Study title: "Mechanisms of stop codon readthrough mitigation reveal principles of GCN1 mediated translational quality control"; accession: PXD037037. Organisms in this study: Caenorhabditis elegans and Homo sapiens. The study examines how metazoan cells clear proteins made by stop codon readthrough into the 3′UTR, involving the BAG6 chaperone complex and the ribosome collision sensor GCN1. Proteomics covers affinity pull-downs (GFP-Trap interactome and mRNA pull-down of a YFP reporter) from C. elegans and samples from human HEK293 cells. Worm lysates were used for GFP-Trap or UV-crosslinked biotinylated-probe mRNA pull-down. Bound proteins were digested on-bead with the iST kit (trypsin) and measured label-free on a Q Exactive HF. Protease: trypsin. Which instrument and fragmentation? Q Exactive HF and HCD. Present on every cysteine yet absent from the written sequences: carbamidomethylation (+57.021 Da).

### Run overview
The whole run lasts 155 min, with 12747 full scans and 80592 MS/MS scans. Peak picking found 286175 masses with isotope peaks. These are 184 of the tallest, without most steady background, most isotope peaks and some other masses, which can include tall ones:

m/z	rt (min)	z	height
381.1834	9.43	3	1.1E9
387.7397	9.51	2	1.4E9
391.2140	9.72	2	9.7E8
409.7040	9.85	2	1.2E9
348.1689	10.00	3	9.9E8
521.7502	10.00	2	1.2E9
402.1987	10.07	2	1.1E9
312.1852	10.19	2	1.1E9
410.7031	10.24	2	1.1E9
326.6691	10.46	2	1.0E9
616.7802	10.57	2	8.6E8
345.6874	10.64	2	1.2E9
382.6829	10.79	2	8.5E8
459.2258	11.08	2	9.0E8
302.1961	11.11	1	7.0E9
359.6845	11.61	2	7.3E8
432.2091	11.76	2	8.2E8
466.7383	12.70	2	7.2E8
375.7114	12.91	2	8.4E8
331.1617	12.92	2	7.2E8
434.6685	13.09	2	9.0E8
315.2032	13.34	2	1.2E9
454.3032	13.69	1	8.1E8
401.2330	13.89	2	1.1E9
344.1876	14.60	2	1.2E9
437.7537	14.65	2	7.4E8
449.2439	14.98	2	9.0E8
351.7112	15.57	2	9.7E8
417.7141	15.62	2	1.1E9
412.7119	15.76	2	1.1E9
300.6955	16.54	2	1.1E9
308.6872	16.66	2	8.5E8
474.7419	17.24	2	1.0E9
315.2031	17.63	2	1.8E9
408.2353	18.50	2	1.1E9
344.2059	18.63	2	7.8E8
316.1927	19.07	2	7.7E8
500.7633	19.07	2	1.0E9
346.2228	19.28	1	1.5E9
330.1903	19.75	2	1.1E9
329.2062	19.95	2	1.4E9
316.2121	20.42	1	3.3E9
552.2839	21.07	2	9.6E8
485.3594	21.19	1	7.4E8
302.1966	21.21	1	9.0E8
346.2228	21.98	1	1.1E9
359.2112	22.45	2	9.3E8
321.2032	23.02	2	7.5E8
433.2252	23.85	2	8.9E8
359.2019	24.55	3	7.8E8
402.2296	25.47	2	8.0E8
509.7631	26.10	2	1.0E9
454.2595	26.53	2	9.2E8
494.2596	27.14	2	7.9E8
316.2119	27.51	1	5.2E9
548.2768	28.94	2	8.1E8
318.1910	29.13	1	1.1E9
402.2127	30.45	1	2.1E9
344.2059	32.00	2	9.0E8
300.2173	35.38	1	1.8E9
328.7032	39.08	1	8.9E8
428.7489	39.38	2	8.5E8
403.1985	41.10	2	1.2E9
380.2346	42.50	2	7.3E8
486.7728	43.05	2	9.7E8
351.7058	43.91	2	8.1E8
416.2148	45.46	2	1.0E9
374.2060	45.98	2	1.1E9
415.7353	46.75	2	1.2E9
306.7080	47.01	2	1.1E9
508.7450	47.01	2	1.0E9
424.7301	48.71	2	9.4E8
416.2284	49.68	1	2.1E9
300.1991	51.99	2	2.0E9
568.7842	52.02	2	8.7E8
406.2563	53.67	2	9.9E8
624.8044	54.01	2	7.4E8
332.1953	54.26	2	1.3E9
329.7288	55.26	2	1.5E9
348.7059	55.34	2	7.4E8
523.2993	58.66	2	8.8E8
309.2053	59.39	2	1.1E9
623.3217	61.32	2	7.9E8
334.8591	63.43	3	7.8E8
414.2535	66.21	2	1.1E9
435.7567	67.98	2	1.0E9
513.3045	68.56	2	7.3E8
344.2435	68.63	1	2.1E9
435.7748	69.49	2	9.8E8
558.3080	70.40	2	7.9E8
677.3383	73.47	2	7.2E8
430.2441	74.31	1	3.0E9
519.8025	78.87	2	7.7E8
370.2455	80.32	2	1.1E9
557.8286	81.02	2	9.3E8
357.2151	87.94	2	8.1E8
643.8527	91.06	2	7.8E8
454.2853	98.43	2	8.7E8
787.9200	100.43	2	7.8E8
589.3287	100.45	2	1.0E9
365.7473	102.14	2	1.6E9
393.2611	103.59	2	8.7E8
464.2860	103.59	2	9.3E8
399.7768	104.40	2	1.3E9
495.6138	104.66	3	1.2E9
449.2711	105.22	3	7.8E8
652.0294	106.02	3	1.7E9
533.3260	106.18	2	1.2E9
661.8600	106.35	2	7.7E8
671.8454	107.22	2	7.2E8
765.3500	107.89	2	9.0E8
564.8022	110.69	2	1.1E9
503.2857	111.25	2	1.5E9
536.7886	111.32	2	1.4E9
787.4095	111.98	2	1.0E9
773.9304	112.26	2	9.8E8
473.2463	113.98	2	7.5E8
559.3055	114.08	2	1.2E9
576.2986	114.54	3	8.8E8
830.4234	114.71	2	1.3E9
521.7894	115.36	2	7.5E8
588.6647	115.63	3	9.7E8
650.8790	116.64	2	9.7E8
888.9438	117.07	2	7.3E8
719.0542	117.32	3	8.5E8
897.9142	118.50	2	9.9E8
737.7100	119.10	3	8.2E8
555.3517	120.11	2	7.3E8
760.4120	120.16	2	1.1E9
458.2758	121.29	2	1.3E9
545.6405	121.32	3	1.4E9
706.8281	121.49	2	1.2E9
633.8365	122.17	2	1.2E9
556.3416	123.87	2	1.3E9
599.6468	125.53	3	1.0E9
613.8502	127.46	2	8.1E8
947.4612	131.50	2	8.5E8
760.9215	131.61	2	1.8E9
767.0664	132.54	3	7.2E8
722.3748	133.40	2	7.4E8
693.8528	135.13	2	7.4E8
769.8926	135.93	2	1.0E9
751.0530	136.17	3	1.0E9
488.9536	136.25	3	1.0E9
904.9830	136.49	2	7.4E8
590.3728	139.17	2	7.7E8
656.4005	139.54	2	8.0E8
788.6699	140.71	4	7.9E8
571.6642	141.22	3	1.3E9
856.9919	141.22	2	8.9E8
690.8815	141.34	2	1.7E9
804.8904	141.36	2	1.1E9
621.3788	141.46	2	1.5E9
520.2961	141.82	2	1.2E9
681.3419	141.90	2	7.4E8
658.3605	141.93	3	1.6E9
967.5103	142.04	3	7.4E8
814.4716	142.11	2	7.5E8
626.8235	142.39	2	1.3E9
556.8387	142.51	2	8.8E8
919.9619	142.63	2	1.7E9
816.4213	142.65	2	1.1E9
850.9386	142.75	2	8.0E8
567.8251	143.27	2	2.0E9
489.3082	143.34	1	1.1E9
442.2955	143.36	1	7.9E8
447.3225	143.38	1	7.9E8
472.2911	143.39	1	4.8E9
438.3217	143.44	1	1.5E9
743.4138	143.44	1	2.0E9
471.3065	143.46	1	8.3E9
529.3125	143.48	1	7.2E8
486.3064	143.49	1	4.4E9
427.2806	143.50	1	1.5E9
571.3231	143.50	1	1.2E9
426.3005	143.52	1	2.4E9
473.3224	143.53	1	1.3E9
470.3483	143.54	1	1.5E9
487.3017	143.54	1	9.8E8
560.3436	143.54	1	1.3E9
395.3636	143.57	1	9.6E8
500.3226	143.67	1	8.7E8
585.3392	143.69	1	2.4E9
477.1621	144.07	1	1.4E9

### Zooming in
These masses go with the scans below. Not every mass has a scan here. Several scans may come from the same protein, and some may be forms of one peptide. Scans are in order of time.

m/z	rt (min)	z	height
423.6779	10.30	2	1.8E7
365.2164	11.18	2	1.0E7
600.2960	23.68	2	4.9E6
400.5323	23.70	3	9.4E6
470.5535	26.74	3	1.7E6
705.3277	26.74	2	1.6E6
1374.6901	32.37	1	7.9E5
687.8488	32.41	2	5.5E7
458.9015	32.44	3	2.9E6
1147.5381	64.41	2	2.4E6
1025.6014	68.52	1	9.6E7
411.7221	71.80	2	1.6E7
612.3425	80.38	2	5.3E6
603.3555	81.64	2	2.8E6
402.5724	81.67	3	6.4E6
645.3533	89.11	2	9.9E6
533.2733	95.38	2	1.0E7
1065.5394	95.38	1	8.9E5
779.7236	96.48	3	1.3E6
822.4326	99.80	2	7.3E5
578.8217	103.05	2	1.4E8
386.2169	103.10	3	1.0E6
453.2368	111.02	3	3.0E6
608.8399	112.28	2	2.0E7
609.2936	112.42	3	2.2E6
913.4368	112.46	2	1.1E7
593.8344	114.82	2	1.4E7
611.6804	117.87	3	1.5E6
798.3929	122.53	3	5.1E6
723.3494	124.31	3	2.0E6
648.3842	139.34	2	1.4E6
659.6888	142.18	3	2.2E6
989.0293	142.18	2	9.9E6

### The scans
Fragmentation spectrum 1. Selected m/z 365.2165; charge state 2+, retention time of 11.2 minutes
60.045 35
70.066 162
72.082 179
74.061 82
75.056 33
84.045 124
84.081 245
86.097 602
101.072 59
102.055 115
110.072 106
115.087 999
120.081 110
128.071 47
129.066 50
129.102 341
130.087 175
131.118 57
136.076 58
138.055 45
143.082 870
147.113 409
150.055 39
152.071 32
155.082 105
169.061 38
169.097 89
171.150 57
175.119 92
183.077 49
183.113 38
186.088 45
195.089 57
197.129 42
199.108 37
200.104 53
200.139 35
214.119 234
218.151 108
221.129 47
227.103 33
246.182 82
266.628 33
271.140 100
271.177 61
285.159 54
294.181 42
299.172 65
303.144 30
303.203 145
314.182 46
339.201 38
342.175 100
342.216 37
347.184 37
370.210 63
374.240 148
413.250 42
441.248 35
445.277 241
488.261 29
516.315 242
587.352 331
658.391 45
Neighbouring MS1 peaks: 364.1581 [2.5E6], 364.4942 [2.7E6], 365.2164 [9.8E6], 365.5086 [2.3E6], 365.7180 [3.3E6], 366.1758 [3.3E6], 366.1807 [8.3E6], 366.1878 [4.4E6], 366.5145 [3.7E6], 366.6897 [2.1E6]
Peptide: AAAAAAGVK
Confidence: confident, 99%
Alternative assignments: nothing close
Source protein: Large ribosomal subunit protein mL54 (mrpl-54, O17839)
Explained peaks: 72.082: Imm-V, 84.081: Imm-K-NH3, 101.072: AG-CO internal, 115.087: a2, 129.066: AG internal, 129.102: y1-H2O, 130.087: y1-NH3, 143.082: b2, 147.113: y1, 200.104: AAG internal, 214.119: b3, 246.182: y2, 271.140: AAAG internal, 285.159: b4, 294.181: y7++, 299.172: AAGV internal, 303.203: y3, 374.240: y4, 445.277: y5, 516.315: y6, 587.352: y7, 658.391: y8

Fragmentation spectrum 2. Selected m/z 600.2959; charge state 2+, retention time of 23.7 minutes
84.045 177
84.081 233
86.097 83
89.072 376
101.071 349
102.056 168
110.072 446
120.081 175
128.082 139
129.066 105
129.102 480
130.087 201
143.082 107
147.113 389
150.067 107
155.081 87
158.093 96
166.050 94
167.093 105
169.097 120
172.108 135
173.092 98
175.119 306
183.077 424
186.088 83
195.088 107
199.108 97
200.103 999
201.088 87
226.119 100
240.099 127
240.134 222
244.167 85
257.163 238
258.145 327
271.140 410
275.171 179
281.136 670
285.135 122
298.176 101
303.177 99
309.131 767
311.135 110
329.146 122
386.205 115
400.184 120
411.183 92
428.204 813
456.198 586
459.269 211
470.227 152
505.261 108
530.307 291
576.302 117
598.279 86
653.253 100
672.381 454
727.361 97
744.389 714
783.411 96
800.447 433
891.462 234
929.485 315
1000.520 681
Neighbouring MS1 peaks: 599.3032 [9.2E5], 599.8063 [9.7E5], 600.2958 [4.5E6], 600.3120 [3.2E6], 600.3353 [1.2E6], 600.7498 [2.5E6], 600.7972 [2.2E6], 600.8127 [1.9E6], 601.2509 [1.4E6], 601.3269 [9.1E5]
Peptide: GGGHFPAATEQK
Confidence: confident, 99%
Alternative assignments: nothing close
Source protein: Carboxypeptidase (ctsa-4.2, O76725)
Explained peaks: 84.045: Imm-E-H2O, 84.081: Imm-K-NH3, 101.071: Imm-Q, 102.056: Imm-E, 110.072: Imm-H, 120.081: Imm-F, 129.102: y1-H2O, 130.087: y1-NH3, 147.113: y1, 240.134: PAA internal, 257.163: y2-H2O, 258.145: y2-NH3, 275.171: y2, 281.136: a4, 309.131: b4, 386.205: y3-H2O, 428.204: a5, 456.198: b5, 470.227: PAATE internal, 505.261: y4, 576.302: y5, 598.279: PAATEQ internal, 727.361: y7-NH3, 744.389: y7, 891.462: y8

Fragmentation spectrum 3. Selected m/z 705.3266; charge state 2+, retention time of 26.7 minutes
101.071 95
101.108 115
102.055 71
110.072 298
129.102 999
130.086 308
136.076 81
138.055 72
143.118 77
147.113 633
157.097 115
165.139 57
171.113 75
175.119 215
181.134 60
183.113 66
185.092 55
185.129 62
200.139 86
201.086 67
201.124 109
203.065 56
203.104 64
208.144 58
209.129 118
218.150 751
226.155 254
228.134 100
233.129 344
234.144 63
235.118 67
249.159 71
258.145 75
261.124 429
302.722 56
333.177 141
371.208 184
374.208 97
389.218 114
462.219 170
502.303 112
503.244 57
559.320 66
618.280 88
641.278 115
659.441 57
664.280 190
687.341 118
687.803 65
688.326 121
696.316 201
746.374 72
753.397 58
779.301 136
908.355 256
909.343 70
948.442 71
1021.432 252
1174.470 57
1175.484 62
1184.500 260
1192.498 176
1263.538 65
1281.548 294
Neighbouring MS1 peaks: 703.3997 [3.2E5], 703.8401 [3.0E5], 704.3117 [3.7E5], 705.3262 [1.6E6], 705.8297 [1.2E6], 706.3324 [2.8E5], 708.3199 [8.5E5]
Peptide: KPYIEDSDEDAK
Confidence: confident, 99%
Alternative assignments: nothing close
Source protein: Ubiquitin carboxyl-terminal hydrolase (usp-4, V6CJY2)
Explained peaks: 101.108: a1, 102.055: Imm-E, 129.102: y1-H2O, 130.086: y1-NH3, 136.076: Imm-Y, 147.113: y1, 200.139: y2-H2O, 201.124: y2-NH3, 203.065: DS internal, 208.144: b2-H2O, 209.129: b2-NH3, 218.150: y2, 226.155: b2, 233.129: PY-CO internal, 261.124: PY internal, 333.177: y3, 371.208: b3-H2O, 374.208: PYI internal, 389.218: b3, 462.219: y4, 502.303: b4, 618.280: PYIED internal, 641.278: y11++, 664.280: y6, 696.316: precursor-H2O++, 746.374: b6, 779.301: y7, 908.355: y8, 1021.432: y9, 1175.484: b10-NH3, 1184.500: y10, 1192.498: b10, 1263.538: b11, 1281.548: y11

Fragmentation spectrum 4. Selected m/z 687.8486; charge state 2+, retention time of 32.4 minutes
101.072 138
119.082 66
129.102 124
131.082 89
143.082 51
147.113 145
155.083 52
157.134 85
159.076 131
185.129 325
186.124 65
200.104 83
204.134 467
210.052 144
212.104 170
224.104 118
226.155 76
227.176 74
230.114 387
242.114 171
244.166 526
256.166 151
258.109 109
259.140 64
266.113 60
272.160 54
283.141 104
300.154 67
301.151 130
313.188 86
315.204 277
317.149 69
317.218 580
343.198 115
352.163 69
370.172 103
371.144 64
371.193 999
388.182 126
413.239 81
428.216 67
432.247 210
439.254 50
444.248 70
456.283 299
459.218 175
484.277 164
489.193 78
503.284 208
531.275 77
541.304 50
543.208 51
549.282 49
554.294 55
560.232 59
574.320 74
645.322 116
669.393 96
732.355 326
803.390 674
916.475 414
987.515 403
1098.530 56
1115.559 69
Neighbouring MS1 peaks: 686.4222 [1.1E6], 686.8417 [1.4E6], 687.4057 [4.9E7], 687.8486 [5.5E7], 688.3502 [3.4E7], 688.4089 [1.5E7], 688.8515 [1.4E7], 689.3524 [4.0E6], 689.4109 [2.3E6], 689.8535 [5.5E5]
Peptide: ASTQAIASNSEAPK
Confidence: confident, 99%
Alternative assignments: nothing close
Source protein: Probable NADH dehydrogenase [ubiquinone] iron-sulfur protein 7, mitochondrial (nduf-7, Q94360)
Explained peaks: 101.072: Imm-Q, 129.102: y1-H2O, 131.082: a2, 147.113: y1, 159.076: b2, 226.155: y2-H2O, 242.114: b3-H2O, 244.166: y2, 256.166: AIA internal, 272.160: IAS internal, 283.141: TQA-H2O internal, 301.151: TQA internal, 313.188: QAI internal, 315.204: y3, 343.198: AIAS internal, 370.172: b4-H2O, 388.182: b4, 444.248: y4, 459.218: b5, 531.275: y5, 549.282: y11-H2O++, 554.294: b6-H2O, 645.322: y6, 732.355: y7, 803.390: y8, 916.475: y9, 987.515: y10, 1098.530: y11-NH3, 1115.559: y11

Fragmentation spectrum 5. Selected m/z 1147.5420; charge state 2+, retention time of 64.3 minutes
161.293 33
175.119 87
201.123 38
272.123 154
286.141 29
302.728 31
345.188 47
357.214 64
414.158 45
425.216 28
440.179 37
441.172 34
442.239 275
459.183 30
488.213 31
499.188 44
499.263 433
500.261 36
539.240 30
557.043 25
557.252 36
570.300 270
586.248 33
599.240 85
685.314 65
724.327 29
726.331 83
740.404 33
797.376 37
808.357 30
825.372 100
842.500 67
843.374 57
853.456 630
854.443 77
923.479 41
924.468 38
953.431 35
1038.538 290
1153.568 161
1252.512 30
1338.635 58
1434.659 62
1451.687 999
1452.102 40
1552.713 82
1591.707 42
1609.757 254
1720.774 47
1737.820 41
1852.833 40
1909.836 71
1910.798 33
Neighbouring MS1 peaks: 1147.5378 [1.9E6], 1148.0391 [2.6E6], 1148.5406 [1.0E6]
Peptide: VGDIGDQGTP(ox)GQDGQP(ox)GLAGPP(ox)GR
Confidence: leaning, 75%
Alternative assignments: nothing close
Source protein: Cuticle collagen dpy-5 (dpy-5, P91285), if the peptide is right
Explained peaks: 175.119: y1, 272.123: b3, 286.141: GDI internal, 345.188: y3, 425.216: y4-NH3, 442.239: y4, 499.263: y5, 539.240: b6-H2O, 557.252: b6, 570.300: y6, 599.240: P(ox)GQDGQ internal, 685.314: b7, 724.327: b8-H2O, 740.404: y8, 825.372: b9-H2O, 843.374: b9, 853.456: y9, 1038.538: y11, 1153.568: y12, 1338.635: y14, 1434.659: y15-NH3, 1451.687: y15, 1552.713: y16, 1609.757: y17, 1720.774: y18-NH3, 1737.820: y18, 1852.833: b20, 1909.836: y20

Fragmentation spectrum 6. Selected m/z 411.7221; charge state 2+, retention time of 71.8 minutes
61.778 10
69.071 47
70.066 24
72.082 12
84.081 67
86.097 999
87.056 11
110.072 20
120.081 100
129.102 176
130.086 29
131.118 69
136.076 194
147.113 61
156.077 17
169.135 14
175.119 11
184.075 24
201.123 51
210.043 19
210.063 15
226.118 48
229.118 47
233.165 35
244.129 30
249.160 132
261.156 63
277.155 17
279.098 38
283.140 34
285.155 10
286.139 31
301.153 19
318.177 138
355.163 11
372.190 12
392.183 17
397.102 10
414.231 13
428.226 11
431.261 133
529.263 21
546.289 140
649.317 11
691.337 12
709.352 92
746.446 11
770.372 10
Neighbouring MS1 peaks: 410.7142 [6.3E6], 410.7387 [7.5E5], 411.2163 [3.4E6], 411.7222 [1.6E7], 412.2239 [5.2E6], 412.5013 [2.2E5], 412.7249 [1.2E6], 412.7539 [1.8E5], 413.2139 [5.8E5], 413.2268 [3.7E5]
Peptide: IYDIGNK
Confidence: confident, 99%
Alternative assignments: nothing close
Source protein: Aspartic protease 6 (asp-6, O01530)
Explained peaks: 84.081: Imm-K-NH3, 86.097: Imm-L/I, 87.056: Imm-N, 129.102: y1-H2O, 130.086: y1-NH3, 136.076: Imm-Y, 147.113: y1, 201.123: DI-CO internal, 229.118: DI internal, 244.129: y2-NH3, 249.160: a2, 261.156: y2, 277.155: b2, 279.098: YD internal, 285.155: IGN internal, 286.139: DIG internal, 301.153: y3-NH3, 318.177: y3, 392.183: b3, 414.231: y4-NH3, 431.261: y4, 529.263: y5-NH3, 546.289: y5, 691.337: y6-H2O, 709.352: y6

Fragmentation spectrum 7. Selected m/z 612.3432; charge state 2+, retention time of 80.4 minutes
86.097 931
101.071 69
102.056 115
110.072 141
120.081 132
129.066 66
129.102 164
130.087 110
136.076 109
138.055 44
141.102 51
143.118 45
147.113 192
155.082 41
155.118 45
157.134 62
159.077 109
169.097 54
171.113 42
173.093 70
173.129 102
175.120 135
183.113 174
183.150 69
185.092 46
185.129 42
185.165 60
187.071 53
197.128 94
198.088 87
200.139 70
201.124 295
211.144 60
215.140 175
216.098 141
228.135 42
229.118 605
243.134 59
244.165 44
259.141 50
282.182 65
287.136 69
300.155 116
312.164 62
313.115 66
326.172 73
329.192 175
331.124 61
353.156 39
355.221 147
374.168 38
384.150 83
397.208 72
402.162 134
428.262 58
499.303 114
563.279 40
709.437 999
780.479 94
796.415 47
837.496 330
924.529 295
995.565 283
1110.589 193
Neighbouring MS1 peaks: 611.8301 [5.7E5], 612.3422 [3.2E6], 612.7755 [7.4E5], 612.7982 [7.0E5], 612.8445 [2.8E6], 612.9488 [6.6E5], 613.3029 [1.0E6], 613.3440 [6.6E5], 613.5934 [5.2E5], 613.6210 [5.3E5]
Peptide: IDASGAPIAVGPR
Confidence: confident, 99%
Alternative assignments: nothing close
Source protein: WD_REPEATS_REGION domain-containing protein (npp-23, Q17872)
Explained peaks: 86.097: Imm-L/I, 101.071: GA-CO internal, 129.066: GA internal, 141.102: AP-CO internal, 143.118: AV-CO internal, 155.082: GP internal, 157.134: IA-CO internal, 159.077: AS internal, 169.097: AP internal, 171.113: AV internal, 175.120: y1, 183.150: PI-CO internal, 185.129: IA internal, 187.071: DA internal, 198.088: ASG-H2O internal, 201.124: a2, 211.144: PI internal, 216.098: ASG internal, 228.135: AVG internal, 229.118: b2, 282.182: API internal, 287.136: ASGA internal, 300.155: b3, 312.164: y3-NH3, 329.192: y3, 331.124: DASG internal, 355.221: y7++, 428.262: y4, 499.303: y5, 709.437: y7, 780.479: y8, 796.415: b9, 837.496: y9, 924.529: y10, 995.565: y11, 1110.589: y12

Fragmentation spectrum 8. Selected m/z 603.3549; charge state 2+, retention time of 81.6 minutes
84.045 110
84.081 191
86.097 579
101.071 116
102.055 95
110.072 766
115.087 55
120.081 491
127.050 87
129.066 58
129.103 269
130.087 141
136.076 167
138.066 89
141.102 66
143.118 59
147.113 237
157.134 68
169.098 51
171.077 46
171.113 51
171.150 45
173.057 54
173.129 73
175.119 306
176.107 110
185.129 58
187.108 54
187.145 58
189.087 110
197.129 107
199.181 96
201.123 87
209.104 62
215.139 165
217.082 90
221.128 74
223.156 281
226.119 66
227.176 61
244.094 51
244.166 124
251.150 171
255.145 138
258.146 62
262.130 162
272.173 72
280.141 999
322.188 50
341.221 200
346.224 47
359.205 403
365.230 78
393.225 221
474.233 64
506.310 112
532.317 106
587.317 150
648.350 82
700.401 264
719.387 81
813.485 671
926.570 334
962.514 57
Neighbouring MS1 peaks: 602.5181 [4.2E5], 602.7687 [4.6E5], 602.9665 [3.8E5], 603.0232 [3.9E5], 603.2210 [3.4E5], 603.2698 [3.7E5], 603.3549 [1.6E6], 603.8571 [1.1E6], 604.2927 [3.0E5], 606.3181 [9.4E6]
Peptide: AAHILIIDSPR
Confidence: confident, 99%
Alternative assignments: nothing close
Source protein: Carboxypeptidase (ctsa-2, Q94269)
Explained peaks: 86.097: Imm-L/I, 110.072: Imm-H, 115.087: a2, 175.119: y1, 199.181: IL-CO internal, 209.104: AH internal, 223.156: HI-CO internal, 227.176: IL internal, 251.150: HI internal, 255.145: y2-NH3, 262.130: b3-H2O, 272.173: y2, 280.141: b3, 322.188: AHI internal, 359.205: y3, 365.230: a4, 393.225: b4, 474.233: y4, 506.310: b5, 532.317: y9++, 587.317: y5, 700.401: y6, 813.485: y7, 926.570: y8

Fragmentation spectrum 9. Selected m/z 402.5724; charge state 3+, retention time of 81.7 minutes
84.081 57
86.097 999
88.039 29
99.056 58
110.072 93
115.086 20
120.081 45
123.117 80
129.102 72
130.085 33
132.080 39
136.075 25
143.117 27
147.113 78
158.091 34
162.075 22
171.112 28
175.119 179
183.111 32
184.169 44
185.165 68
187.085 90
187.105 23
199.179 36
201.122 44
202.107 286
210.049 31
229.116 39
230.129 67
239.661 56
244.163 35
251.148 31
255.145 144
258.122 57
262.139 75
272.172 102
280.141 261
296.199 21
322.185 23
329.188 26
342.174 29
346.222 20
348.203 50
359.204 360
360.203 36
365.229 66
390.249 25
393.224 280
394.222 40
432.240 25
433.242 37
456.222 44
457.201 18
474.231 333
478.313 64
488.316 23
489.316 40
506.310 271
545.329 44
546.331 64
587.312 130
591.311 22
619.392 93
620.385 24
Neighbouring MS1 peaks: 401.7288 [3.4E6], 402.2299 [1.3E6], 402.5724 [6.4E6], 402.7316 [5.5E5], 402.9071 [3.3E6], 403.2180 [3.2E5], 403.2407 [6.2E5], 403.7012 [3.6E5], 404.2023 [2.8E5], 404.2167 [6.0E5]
The same neutral mass as scan 8, at another charge and at about the same time. Shared peaks include scan 8's b3, b4, b5, y1, y2, y3, y4 and y5.
Peptide: AAHILIIDSPR
Confidence: confident, 99%
Alternative assignments: nothing close
Source protein: Carboxypeptidase (ctsa-2, Q94269)
Explained peaks: 86.097: Imm-L/I, 88.039: Imm-D, 110.072: Imm-H, 115.086: a2, 158.091: y1-NH3, 175.119: y1, 201.122: ID-CO internal, 229.116: ID internal, 251.148: HI internal, 255.145: y2-NH3, 272.172: y2, 280.141: b3, 322.185: AHI internal, 342.174: y3-NH3, 359.204: y3, 365.229: a4, 393.224: b4, 456.222: y4-H2O, 457.201: y4-NH3, 474.231: y4, 478.313: a5, 506.310: b5, 587.312: y5, 619.392: b6

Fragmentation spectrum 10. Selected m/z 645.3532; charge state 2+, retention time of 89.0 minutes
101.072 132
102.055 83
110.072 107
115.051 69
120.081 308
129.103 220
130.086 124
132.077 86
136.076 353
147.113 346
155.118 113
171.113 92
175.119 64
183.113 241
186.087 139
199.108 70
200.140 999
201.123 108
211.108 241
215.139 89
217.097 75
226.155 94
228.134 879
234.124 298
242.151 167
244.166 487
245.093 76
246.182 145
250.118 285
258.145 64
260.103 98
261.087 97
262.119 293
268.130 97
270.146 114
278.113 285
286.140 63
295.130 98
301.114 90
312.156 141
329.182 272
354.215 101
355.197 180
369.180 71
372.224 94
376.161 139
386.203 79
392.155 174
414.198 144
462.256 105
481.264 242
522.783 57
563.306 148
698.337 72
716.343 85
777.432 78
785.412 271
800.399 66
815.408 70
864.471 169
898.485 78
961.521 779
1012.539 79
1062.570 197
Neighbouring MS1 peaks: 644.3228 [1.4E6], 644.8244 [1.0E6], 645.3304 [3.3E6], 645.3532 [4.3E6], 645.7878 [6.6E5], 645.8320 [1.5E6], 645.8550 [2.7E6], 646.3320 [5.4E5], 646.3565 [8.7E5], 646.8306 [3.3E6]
Peptide: NLTPSTLTSEVK
Confidence: confident, 99%
Alternative assignments: nothing close
Source protein: Probable serine/threonine-protein phosphatase PP2A regulatory subunit (paa-1, Q09543)
Explained peaks: 102.055: Imm-E, 129.103: y1-H2O, 130.086: y1-NH3, 147.113: y1, 171.113: TP-CO internal, 199.108: TP internal, 200.140: a2, 211.108: b2-NH3, 215.139: LT internal, 228.134: b2, 246.182: y2, 268.130: TPS-H2O internal, 286.140: TPS internal, 312.156: b3-NH3, 329.182: b3, 462.256: y4, 481.264: y9++, 522.783: y10-H2O++, 563.306: y5, 777.432: y7, 864.471: y8, 961.521: y9, 1062.570: y10

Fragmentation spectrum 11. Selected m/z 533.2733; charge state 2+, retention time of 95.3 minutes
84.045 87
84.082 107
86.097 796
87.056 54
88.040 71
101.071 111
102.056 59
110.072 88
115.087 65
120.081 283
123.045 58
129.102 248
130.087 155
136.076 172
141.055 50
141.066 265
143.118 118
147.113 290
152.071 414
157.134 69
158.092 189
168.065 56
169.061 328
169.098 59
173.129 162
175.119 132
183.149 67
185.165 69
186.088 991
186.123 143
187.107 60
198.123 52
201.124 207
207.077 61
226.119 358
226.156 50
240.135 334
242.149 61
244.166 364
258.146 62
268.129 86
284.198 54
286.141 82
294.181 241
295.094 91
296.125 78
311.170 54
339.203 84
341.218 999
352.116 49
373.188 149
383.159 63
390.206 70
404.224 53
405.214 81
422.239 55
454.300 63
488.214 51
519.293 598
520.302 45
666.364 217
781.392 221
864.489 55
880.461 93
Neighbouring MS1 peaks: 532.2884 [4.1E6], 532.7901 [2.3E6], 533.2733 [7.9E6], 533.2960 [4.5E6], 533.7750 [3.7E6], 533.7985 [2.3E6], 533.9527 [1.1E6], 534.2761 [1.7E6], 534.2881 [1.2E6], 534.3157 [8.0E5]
Peptide: ANVDFPQFK
Confidence: confident, 99%
Alternative assignments: nothing close
Source protein: Carboxypeptidase (ctsa-4.2, O76725)
Explained peaks: 84.045: Imm-Q-NH3, 84.082: Imm-K-NH3, 87.056: Imm-N, 88.040: Imm-D, 101.071: Imm-Q, 120.081: Imm-F, 129.102: y1-H2O, 130.087: y1-NH3, 147.113: y1, 158.092: a2, 169.061: b2-NH3, 186.088: b2, 268.129: b3-NH3, 294.181: y2, 373.188: FPQ internal, 383.159: b4-NH3, 405.214: y3-NH3, 422.239: y3, 488.214: DFPQ internal, 519.293: y4, 666.364: y5, 781.392: y6, 880.461: y7

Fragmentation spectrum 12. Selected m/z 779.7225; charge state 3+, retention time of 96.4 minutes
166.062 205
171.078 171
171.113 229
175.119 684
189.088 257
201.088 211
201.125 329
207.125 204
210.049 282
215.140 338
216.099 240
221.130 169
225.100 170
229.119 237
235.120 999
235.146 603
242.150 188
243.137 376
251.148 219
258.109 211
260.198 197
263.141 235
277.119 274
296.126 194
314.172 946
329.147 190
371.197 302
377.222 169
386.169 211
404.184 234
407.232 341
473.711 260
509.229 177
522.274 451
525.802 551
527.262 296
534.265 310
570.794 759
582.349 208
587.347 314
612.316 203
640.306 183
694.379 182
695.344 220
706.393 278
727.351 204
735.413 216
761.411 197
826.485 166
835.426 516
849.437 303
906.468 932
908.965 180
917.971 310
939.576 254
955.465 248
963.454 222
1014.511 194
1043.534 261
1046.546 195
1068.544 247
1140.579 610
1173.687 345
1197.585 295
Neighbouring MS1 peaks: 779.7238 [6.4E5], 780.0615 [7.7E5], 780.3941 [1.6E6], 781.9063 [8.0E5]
Peptide: STSQVHSVELEPHAEFVGIDR
Confidence: confident, 99%
Alternative assignments: nothing close
Source protein: VAB-10A protein (G5EEC3)
Explained peaks: 171.078: b2-H2O, 175.119: y1, 189.088: b2, 258.109: b3-H2O, 386.169: b4-H2O, 404.184: b4, 522.274: y9++, 570.794: y10++, 612.316: a6, 640.306: b6, 706.393: y6, 727.351: b7, 835.426: y7, 849.437: y15++, 906.468: y8, 908.965: y16-H2O++, 917.971: y16++, 955.465: b9, 1043.534: y9, 1068.544: b10, 1140.579: y10, 1197.585: b11

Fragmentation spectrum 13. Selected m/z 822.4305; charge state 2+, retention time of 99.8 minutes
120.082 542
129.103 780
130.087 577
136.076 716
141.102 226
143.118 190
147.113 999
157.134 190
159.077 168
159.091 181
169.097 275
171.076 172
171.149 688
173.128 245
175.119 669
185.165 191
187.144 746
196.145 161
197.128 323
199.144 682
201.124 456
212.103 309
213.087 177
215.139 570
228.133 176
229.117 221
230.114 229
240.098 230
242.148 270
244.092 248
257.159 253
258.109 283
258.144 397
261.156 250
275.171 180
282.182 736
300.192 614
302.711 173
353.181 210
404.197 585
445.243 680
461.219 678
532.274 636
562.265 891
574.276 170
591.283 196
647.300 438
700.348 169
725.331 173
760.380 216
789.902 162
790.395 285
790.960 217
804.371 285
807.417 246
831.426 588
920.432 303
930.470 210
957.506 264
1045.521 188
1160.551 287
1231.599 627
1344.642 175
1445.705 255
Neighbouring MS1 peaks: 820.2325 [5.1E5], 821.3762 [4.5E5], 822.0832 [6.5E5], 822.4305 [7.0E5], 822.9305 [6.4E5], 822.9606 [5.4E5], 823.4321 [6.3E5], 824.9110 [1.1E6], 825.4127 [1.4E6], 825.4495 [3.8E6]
Peptide: VVTIADDVAIDSPNSK
Confidence: confident, 99%
Alternative assignments: nothing close
Source protein: Triokinase/FMN cyclase (CELE_W02H5.8, Q9N5C4)
Explained peaks: 129.103: y1-H2O, 130.087: y1-NH3, 147.113: y1, 171.149: a2, 199.144: b2, 282.182: b3-H2O, 300.192: b3, 445.243: y4, 532.274: y5, 647.300: y6, 760.380: y7, 831.426: y8, 1045.521: y10, 1160.551: y11, 1231.599: y12, 1344.642: y13, 1445.705: y14

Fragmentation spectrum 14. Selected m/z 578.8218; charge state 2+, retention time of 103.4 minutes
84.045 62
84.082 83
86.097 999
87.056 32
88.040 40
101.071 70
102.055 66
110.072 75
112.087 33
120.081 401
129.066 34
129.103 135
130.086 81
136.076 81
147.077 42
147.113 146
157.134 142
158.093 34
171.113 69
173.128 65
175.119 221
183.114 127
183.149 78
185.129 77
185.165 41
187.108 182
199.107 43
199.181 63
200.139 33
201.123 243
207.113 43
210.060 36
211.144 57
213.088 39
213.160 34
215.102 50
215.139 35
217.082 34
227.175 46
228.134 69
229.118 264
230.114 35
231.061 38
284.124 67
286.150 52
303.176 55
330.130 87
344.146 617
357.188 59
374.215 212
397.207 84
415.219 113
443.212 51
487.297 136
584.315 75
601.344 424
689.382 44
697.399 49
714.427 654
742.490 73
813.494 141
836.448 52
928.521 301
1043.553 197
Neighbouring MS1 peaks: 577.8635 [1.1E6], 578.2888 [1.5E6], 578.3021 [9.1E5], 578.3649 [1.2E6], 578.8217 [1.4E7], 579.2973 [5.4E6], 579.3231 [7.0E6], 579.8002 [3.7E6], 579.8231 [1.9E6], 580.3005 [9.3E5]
Peptide: LDDVLNLAQR
Confidence: confident, 99%
Alternative assignments: nothing close
Source protein: Probable NADH dehydrogenase [ubiquinone] iron-sulfur protein 7, mitochondrial (nduf-7, Q94360)
Explained peaks: 84.045: Imm-Q-NH3, 86.097: Imm-L/I, 87.056: Imm-N, 88.040: Imm-D, 101.071: Imm-Q, 112.087: Imm-R-NH3, 157.134: LA-CO internal, 158.093: y1-NH3, 175.119: y1, 185.129: LA internal, 185.165: VL-CO internal, 187.108: DV-CO internal, 200.139: LN-CO internal, 201.123: a2, 213.160: VL internal, 215.102: DV internal, 228.134: LN internal, 229.118: b2, 231.061: DD internal, 286.150: y2-NH3, 303.176: y2, 330.130: DDV internal, 344.146: b3, 357.188: y3-NH3, 374.215: y3, 415.219: a4, 443.212: b4, 487.297: y4, 584.315: y5-NH3, 601.344: y5, 697.399: y6-NH3, 714.427: y6, 813.494: y7, 836.448: b8-H2O, 928.521: y8, 1043.553: y9

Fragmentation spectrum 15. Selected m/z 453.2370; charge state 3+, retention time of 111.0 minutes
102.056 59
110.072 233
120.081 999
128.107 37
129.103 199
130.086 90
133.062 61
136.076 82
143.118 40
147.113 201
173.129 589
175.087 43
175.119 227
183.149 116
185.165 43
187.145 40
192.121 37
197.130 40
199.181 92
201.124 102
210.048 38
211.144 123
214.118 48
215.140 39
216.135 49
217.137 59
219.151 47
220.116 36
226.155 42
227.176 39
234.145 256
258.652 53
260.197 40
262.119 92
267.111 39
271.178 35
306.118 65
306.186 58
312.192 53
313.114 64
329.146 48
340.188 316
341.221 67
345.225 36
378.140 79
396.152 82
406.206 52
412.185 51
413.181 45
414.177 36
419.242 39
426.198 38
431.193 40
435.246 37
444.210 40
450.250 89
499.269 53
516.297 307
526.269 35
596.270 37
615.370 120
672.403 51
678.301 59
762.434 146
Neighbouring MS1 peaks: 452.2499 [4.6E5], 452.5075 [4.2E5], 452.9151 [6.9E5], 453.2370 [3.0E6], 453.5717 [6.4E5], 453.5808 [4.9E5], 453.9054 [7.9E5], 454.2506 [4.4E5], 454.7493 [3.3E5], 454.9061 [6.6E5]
Peptide: SLEEHFVPMLR
Confidence: confident, 99%
Alternative assignments: nothing close
Source protein: Probable serine/threonine-protein phosphatase PP2A regulatory subunit (paa-1, Q09543)
Explained peaks: 102.056: Imm-E, 110.072: Imm-H, 120.081: Imm-F, 173.129: a2, 175.119: y1, 197.130: VP internal, 201.124: b2, 258.652: y4++, 267.111: EH internal, 271.178: y2-NH3, 378.140: EEH-H2O internal, 396.152: EEH internal, 414.177: EHF internal, 419.242: y3, 450.250: y7++, 499.269: y4-NH3, 516.297: y4, 596.270: b5, 615.370: y5, 762.434: y6

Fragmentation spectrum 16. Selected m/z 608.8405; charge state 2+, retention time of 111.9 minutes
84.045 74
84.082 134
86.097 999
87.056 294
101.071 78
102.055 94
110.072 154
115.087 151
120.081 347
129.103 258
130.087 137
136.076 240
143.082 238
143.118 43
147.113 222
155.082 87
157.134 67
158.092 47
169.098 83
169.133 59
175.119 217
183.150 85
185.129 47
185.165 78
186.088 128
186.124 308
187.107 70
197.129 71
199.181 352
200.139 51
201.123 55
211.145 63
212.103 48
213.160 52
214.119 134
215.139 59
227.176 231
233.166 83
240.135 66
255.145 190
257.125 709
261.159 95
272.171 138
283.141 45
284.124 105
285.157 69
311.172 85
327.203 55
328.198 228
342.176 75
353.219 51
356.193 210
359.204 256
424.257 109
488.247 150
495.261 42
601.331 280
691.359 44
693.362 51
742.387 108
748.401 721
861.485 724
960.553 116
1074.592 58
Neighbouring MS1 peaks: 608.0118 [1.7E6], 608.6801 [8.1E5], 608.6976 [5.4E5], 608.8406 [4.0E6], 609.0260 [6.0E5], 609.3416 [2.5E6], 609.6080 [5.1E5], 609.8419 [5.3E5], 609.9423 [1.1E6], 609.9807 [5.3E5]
Peptide: AANVLFLESPR
Confidence: tentative, 50%
Alternative assignments: AANVIFLESPR (tentative, 50%)
The sequence fits with Ile and with Leu.
Source protein: Carboxypeptidase (ctsa-2, Q94269)
Explained peaks (first sequence): 84.045: Imm-E-H2O, 86.097: Imm-L/I, 87.056: Imm-N, 102.055: Imm-E, 115.087: a2, 120.081: Imm-F, 143.082: b2, 158.092: y1-NH3, 175.119: y1, 185.165: VL-CO internal, 186.088: AN internal, 186.124: NV-CO internal, 213.160: VL internal, 214.119: NV internal, 233.166: LF-CO internal, 255.145: y2-NH3, 257.125: b3, 261.159: LF internal, 272.171: y2, 285.157: ANV internal, 327.203: NVL internal, 328.198: a4, 342.176: y3-NH3, 356.193: b4, 359.204: y3, 488.247: y4, 601.331: y5, 748.401: y6, 861.485: y7, 960.553: y8, 1074.592: y9

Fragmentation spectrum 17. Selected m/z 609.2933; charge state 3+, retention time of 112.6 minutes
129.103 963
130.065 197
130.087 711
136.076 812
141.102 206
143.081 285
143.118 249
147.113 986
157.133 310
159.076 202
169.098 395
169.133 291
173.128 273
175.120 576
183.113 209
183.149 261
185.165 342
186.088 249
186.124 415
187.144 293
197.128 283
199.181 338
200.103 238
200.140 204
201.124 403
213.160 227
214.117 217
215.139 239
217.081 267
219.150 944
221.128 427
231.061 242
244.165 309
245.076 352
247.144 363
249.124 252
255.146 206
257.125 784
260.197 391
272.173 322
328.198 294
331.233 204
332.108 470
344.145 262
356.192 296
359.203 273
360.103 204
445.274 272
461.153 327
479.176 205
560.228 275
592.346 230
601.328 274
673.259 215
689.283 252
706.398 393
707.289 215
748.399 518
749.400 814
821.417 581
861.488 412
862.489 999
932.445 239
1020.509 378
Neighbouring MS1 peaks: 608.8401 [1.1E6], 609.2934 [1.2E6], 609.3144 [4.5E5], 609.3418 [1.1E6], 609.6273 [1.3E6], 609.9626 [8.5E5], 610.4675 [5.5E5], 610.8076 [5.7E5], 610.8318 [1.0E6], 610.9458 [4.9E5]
Peptide: VFTDDEVAQDNFNALK
Confidence: confident, 99%
Alternative assignments: nothing close
Source protein: Carboxypeptidase (ctsa-4.2, O76725)
Explained peaks: 129.103: y1-H2O, 130.087: y1-NH3, 147.113: y1, 219.150: a2, 247.144: b2, 260.197: y2, 331.233: y3, 332.108: TDD internal, 344.145: DEV internal, 360.103: DDE internal, 445.274: y4, 461.153: TDDE internal, 479.176: FTDD internal, 592.346: y5, 689.283: b6-H2O, 707.289: b6, 821.417: y7, 932.445: y8-NH3, 1020.509: y9
Further peaks fit a co-eluting peptide: AANVLFLESPR, 2+, precursor 608.84. Ions: 143.081: b2, 175.120: y1, 257.125: b3, 272.173: y2, 356.192: b4, 359.203: y3, 601.328: y5, 748.399: y6, 861.488: y7

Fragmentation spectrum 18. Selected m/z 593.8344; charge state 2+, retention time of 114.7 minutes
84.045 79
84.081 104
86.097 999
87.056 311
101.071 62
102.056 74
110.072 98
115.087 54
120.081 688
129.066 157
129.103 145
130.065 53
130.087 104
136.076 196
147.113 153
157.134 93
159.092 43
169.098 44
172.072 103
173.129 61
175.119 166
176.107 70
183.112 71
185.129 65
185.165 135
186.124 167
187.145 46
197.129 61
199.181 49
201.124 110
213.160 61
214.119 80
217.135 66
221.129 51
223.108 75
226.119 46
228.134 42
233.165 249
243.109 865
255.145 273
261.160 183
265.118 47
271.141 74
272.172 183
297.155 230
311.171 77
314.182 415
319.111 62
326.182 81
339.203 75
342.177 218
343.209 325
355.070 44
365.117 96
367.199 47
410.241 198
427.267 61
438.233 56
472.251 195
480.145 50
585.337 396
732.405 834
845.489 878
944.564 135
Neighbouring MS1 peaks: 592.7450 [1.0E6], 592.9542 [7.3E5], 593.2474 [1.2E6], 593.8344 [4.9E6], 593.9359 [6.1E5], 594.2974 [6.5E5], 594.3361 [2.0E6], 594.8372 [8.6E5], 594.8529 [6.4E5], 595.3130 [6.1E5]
Peptide: AGNVLFLEAPR
Confidence: confident, 99%
Alternative assignments: nothing close
Source protein: Carboxypeptidase (ctsa-2, Q94269)
Explained peaks: 84.045: Imm-E-H2O, 86.097: Imm-L/I, 87.056: Imm-N, 101.071: a2, 102.056: Imm-E, 120.081: Imm-F, 129.066: b2, 169.098: AP internal, 172.072: GN internal, 175.119: y1, 185.165: VL-CO internal, 186.124: NV-CO internal, 213.160: VL internal, 214.119: NV internal, 233.165: LF-CO internal, 243.109: b3, 255.145: y2-NH3, 261.160: LF internal, 271.141: GNV internal, 272.172: y2, 314.182: a4, 326.182: y3-NH3, 342.177: b4, 343.209: y3, 438.233: b5-NH3, 472.251: y4, 585.337: y5, 732.405: y6, 845.489: y7, 944.564: y8

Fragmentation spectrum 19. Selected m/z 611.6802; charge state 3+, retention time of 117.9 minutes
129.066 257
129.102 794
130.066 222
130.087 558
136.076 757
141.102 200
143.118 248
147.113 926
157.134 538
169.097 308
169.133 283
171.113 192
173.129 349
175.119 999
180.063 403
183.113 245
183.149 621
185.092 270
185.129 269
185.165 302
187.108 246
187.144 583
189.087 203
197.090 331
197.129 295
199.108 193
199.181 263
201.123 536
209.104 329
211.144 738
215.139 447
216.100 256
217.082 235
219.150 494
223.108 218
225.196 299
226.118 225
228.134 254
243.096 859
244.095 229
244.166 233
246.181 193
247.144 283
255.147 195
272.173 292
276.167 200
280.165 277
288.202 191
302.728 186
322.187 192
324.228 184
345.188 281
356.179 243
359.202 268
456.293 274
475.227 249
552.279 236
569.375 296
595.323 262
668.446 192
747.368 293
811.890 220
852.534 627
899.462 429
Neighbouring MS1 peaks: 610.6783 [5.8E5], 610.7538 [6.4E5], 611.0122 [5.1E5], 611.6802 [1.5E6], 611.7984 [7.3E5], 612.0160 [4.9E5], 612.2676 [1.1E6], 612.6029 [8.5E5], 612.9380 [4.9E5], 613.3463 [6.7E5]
Peptide: AHLETLSQTPSVIALPR
Confidence: confident, 99%
Alternative assignments: nothing close
Source protein: RNA interference defective protein 10 (rde-10, Q9N3S2)
Explained peaks: 175.119: y1, 209.104: b2, 226.118: b4++, 255.147: y2-NH3, 272.173: y2, 322.187: b3, 456.293: y4, 552.279: b5, 569.375: y5, 668.446: y6, 852.534: y8

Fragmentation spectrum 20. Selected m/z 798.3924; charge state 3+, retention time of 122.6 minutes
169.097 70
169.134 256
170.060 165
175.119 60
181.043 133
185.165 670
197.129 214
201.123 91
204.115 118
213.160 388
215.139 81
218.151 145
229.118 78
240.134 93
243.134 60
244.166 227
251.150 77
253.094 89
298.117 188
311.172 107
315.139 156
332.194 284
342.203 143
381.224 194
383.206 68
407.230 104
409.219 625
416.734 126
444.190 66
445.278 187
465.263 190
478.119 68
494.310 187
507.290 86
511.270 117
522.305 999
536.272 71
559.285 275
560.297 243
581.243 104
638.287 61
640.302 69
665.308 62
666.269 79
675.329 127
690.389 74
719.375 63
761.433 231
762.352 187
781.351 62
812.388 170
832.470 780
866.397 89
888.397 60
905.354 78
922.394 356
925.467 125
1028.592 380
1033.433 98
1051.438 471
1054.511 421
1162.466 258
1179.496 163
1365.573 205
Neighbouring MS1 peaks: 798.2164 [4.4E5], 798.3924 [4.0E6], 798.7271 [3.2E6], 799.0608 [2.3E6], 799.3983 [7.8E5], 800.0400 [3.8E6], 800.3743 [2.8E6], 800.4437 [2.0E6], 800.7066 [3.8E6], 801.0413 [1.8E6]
Peptide: SALHIPAAAPVWQECSDDINAK
Confidence: confident, 99%
Alternative assignments: nothing close
Source protein: Carboxypeptidase (ctsa-2, Q94269)
Explained peaks: 169.097: PA internal, 169.134: PV-CO internal, 197.129: PV internal, 201.123: y2-NH3, 218.151: y2, 229.118: DI internal, 240.134: PAA internal, 244.166: a3, 251.150: LH internal, 311.172: PAAA internal, 332.194: y3, 381.224: b8++, 383.206: PVW internal, 409.219: b4, 416.734: b9++, 444.190: WQE internal, 445.278: y4, 465.263: b10++, 494.310: a5, 507.290: PAAAPV internal, 511.270: PVWQ internal, 522.305: b5, 560.297: y5, 581.243: y10-H2O++, 675.329: y6, 690.389: b7, 761.433: b8, 781.351: y13++, 832.470: b9, 922.394: y8, 1028.592: b11, 1033.433: y9-H2O, 1051.438: y9, 1162.466: y10-NH3, 1179.496: y10, 1365.573: y11

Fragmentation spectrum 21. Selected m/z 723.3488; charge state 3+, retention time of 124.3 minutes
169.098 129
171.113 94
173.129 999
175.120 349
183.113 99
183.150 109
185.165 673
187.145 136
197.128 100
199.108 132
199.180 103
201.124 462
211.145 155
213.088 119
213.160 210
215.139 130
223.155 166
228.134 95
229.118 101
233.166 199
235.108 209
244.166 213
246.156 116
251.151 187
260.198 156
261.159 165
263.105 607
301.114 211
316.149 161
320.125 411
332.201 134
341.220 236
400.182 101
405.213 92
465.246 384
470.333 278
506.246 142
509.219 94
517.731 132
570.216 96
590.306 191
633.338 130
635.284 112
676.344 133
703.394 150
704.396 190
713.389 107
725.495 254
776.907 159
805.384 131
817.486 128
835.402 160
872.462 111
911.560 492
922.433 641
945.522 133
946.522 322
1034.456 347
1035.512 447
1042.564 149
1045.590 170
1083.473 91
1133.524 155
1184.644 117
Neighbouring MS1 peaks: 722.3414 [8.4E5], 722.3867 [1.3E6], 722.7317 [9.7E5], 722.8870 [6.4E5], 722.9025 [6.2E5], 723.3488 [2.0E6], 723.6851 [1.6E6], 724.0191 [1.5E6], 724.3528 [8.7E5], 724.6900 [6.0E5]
Peptide: HIVDPNENDVISISEAMER
Confidence: confident, 99%
Alternative assignments: nothing close
Source protein: VAB-10A protein (G5EEC3)
Explained peaks: 175.120: y1, 223.155: a2, 251.151: b2, 465.246: b4, 506.246: y4, 509.219: b9-NH3++, 517.731: b9++, 570.216: PNEND internal, 635.284: y5, 676.344: b6, 805.384: b7, 835.402: y7, 922.433: y8, 1034.456: b9, 1035.512: y9, 1133.524: b10

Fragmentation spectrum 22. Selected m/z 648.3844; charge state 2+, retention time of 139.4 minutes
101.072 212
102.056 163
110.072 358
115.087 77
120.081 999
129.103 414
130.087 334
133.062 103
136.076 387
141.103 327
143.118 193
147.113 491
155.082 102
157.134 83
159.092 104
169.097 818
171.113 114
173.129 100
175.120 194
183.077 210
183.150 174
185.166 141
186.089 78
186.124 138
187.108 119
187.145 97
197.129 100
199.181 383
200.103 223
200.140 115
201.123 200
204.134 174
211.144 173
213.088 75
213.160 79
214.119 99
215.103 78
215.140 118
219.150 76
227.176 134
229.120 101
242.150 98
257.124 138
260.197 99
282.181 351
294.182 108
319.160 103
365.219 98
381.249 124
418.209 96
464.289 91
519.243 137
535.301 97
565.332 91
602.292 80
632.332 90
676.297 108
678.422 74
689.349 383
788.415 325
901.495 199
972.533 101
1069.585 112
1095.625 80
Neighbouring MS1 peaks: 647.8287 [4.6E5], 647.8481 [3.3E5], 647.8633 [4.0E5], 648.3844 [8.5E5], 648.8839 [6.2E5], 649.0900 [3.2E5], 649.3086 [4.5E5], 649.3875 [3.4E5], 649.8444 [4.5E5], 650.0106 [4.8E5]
Peptide: LLPAIVGLAEDGK
Confidence: confident, 99%
Alternative assignments: nothing close
Source protein: Probable serine/threonine-protein phosphatase PP2A regulatory subunit (paa-1, Q09543)
Explained peaks: 102.056: Imm-E, 129.103: y1-H2O, 130.087: y1-NH3, 147.113: y1, 186.124: y2-H2O, 187.108: y2-NH3, 199.181: a2, 204.134: y2, 227.176: b2, 242.150: GLA internal, 282.181: LPA internal, 319.160: y3, 381.249: PAIV internal, 519.243: y5, 535.301: y11++, 632.332: y6, 689.349: y7, 788.415: y8, 901.495: y9, 972.533: y10, 1069.585: y11

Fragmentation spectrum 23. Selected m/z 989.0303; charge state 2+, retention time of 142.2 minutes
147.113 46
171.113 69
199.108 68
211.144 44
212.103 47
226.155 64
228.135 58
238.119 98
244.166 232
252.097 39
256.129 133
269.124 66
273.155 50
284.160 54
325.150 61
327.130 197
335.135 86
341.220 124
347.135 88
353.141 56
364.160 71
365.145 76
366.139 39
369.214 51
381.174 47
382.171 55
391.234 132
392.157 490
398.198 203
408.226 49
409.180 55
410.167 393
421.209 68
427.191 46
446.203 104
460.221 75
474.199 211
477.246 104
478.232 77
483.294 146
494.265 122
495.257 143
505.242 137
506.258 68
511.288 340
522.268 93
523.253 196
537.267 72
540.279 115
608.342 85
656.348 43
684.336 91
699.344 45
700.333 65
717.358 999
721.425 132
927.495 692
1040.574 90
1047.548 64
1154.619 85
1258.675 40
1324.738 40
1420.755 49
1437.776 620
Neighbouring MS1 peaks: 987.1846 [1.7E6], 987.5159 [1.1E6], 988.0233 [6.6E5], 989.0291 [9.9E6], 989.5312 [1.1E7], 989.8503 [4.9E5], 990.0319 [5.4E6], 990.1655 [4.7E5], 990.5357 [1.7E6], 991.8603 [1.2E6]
Peptide: NGPTGLP(ox)GLNIPIPNDFPK
Confidence: fairly confident, 90%
Alternative assignments: nothing close
Source protein: Cuticle collagen dpy-5 (dpy-5, P91285)
Explained peaks: 147.113: y1, 171.113: GL internal, 199.108: PT internal, 211.144: IP internal, 212.103: PN internal, 226.155: y2-H2O, 228.135: LN internal, 238.119: GPT-H2O internal, 244.166: y2, 252.097: b3-NH3, 256.129: GPT internal, 269.124: b3, 284.160: GLP(ox) internal, 327.130: PND internal, 341.220: LNI internal, 353.141: b4-NH3, 369.214: PTGL internal, 391.234: y3, 409.180: b5-H2O, 410.167: b5-NH3, 427.191: b5, 474.199: PNDF internal, 506.258: y4, 511.288: P(ox)GLNI internal, 522.268: b6-H2O, 523.253: b6-NH3, 537.267: PIPND internal, 540.279: b6, 608.342: P(ox)GLNIP internal, 684.336: PIPNDF internal, 699.344: y6-H2O, 700.333: y6-NH3, 717.358: y6, 927.495: y8, 1040.574: y9, 1154.619: y10, 1324.738: y12, 1420.755: y13-NH3, 1437.776: y13

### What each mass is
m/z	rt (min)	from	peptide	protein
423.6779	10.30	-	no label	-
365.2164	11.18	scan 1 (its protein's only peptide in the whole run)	AAAAAAGVK	mrpl-54 (rests on one peptide)
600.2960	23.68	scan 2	GGGHFPAATEQK	ctsa-4.2
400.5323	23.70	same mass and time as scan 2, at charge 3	GGGHFPAATEQK	ctsa-4.2
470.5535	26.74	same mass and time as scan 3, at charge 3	KPYIEDSDEDAK	usp-4
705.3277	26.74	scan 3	KPYIEDSDEDAK	usp-4
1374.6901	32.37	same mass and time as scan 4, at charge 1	ASTQAIASNSEAPK	nduf-7
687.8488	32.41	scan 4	ASTQAIASNSEAPK	nduf-7
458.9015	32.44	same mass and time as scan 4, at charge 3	ASTQAIASNSEAPK	nduf-7
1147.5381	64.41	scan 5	VGDIGDQGTP(ox)GQDGQP(ox)GLAGPP(ox)GR (uncertain)	dpy-5, if the peptide is right
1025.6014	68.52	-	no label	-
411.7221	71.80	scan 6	IYDIGNK	asp-6
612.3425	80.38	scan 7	IDASGAPIAVGPR	npp-23
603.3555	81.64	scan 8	AAHILIIDSPR	ctsa-2
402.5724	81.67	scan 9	AAHILIIDSPR	ctsa-2
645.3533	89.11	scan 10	NLTPSTLTSEVK	paa-1
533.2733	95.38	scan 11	ANVDFPQFK	ctsa-4.2
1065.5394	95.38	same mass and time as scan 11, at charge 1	ANVDFPQFK	ctsa-4.2
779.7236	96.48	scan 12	STSQVHSVELEPHAEFVGIDR	VAB-10A protein (G5EEC3)
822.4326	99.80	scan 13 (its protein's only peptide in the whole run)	VVTIADDVAIDSPNSK	Triokinase/FMN cyclase (Q9N5C4) (rests on one peptide)
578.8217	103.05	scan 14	LDDVLNLAQR	nduf-7
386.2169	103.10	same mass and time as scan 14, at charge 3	LDDVLNLAQR	nduf-7
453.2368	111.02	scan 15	SLEEHFVPMLR	paa-1
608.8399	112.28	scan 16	AANVLFLESPR (I or L uncertain)	ctsa-2
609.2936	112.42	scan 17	VFTDDEVAQDNFNALK	ctsa-4.2
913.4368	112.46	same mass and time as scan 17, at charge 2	VFTDDEVAQDNFNALK	ctsa-4.2
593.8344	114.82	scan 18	AGNVLFLEAPR	ctsa-2
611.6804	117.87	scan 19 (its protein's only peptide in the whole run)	AHLETLSQTPSVIALPR	rde-10 (rests on one peptide)
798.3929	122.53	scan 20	SALHIPAAAPVWQECSDDINAK	ctsa-2
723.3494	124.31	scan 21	HIVDPNENDVISISEAMER	VAB-10A protein (G5EEC3)
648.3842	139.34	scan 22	LLPAIVGLAEDGK	paa-1
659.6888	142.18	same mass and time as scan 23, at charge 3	NGPTGLP(ox)GLNIPIPNDFPK	dpy-5
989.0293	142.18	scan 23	NGPTGLP(ox)GLNIPIPNDFPK	dpy-5

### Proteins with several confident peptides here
- Scans 2, 11 and 17: 3 peptides of Carboxypeptidase (ctsa-4.2, O76725). These scans cover residues 130-145, 181-189 and 449-460 of its 512 residues.
- Scans 4 and 14: 2 peptides of Probable NADH dehydrogenase [ubiquinone] iron-sulfur protein 7, mitochondrial (nduf-7, Q94360). These scans cover residues 17-30 and 53-62 of its 199 residues.
- Scans 8, 9, 16, 18 and 20: 4 peptides of Carboxypeptidase (ctsa-2, Q94269). These scans cover residues 114-124, 395-416, 1220-1230 and 1753-1763 of its 2314 residues.
- Scans 10, 15 and 22: 3 peptides of Probable serine/threonine-protein phosphatase PP2A regulatory subunit (paa-1, Q09543). These scans cover residues 125-135, 406-418 and 552-563 of its 590 residues.
- Scans 12 and 21: 2 peptides of VAB-10A protein (G5EEC3). These scans cover residues 1863-1881 and 2737-2757 of its 3436 residues.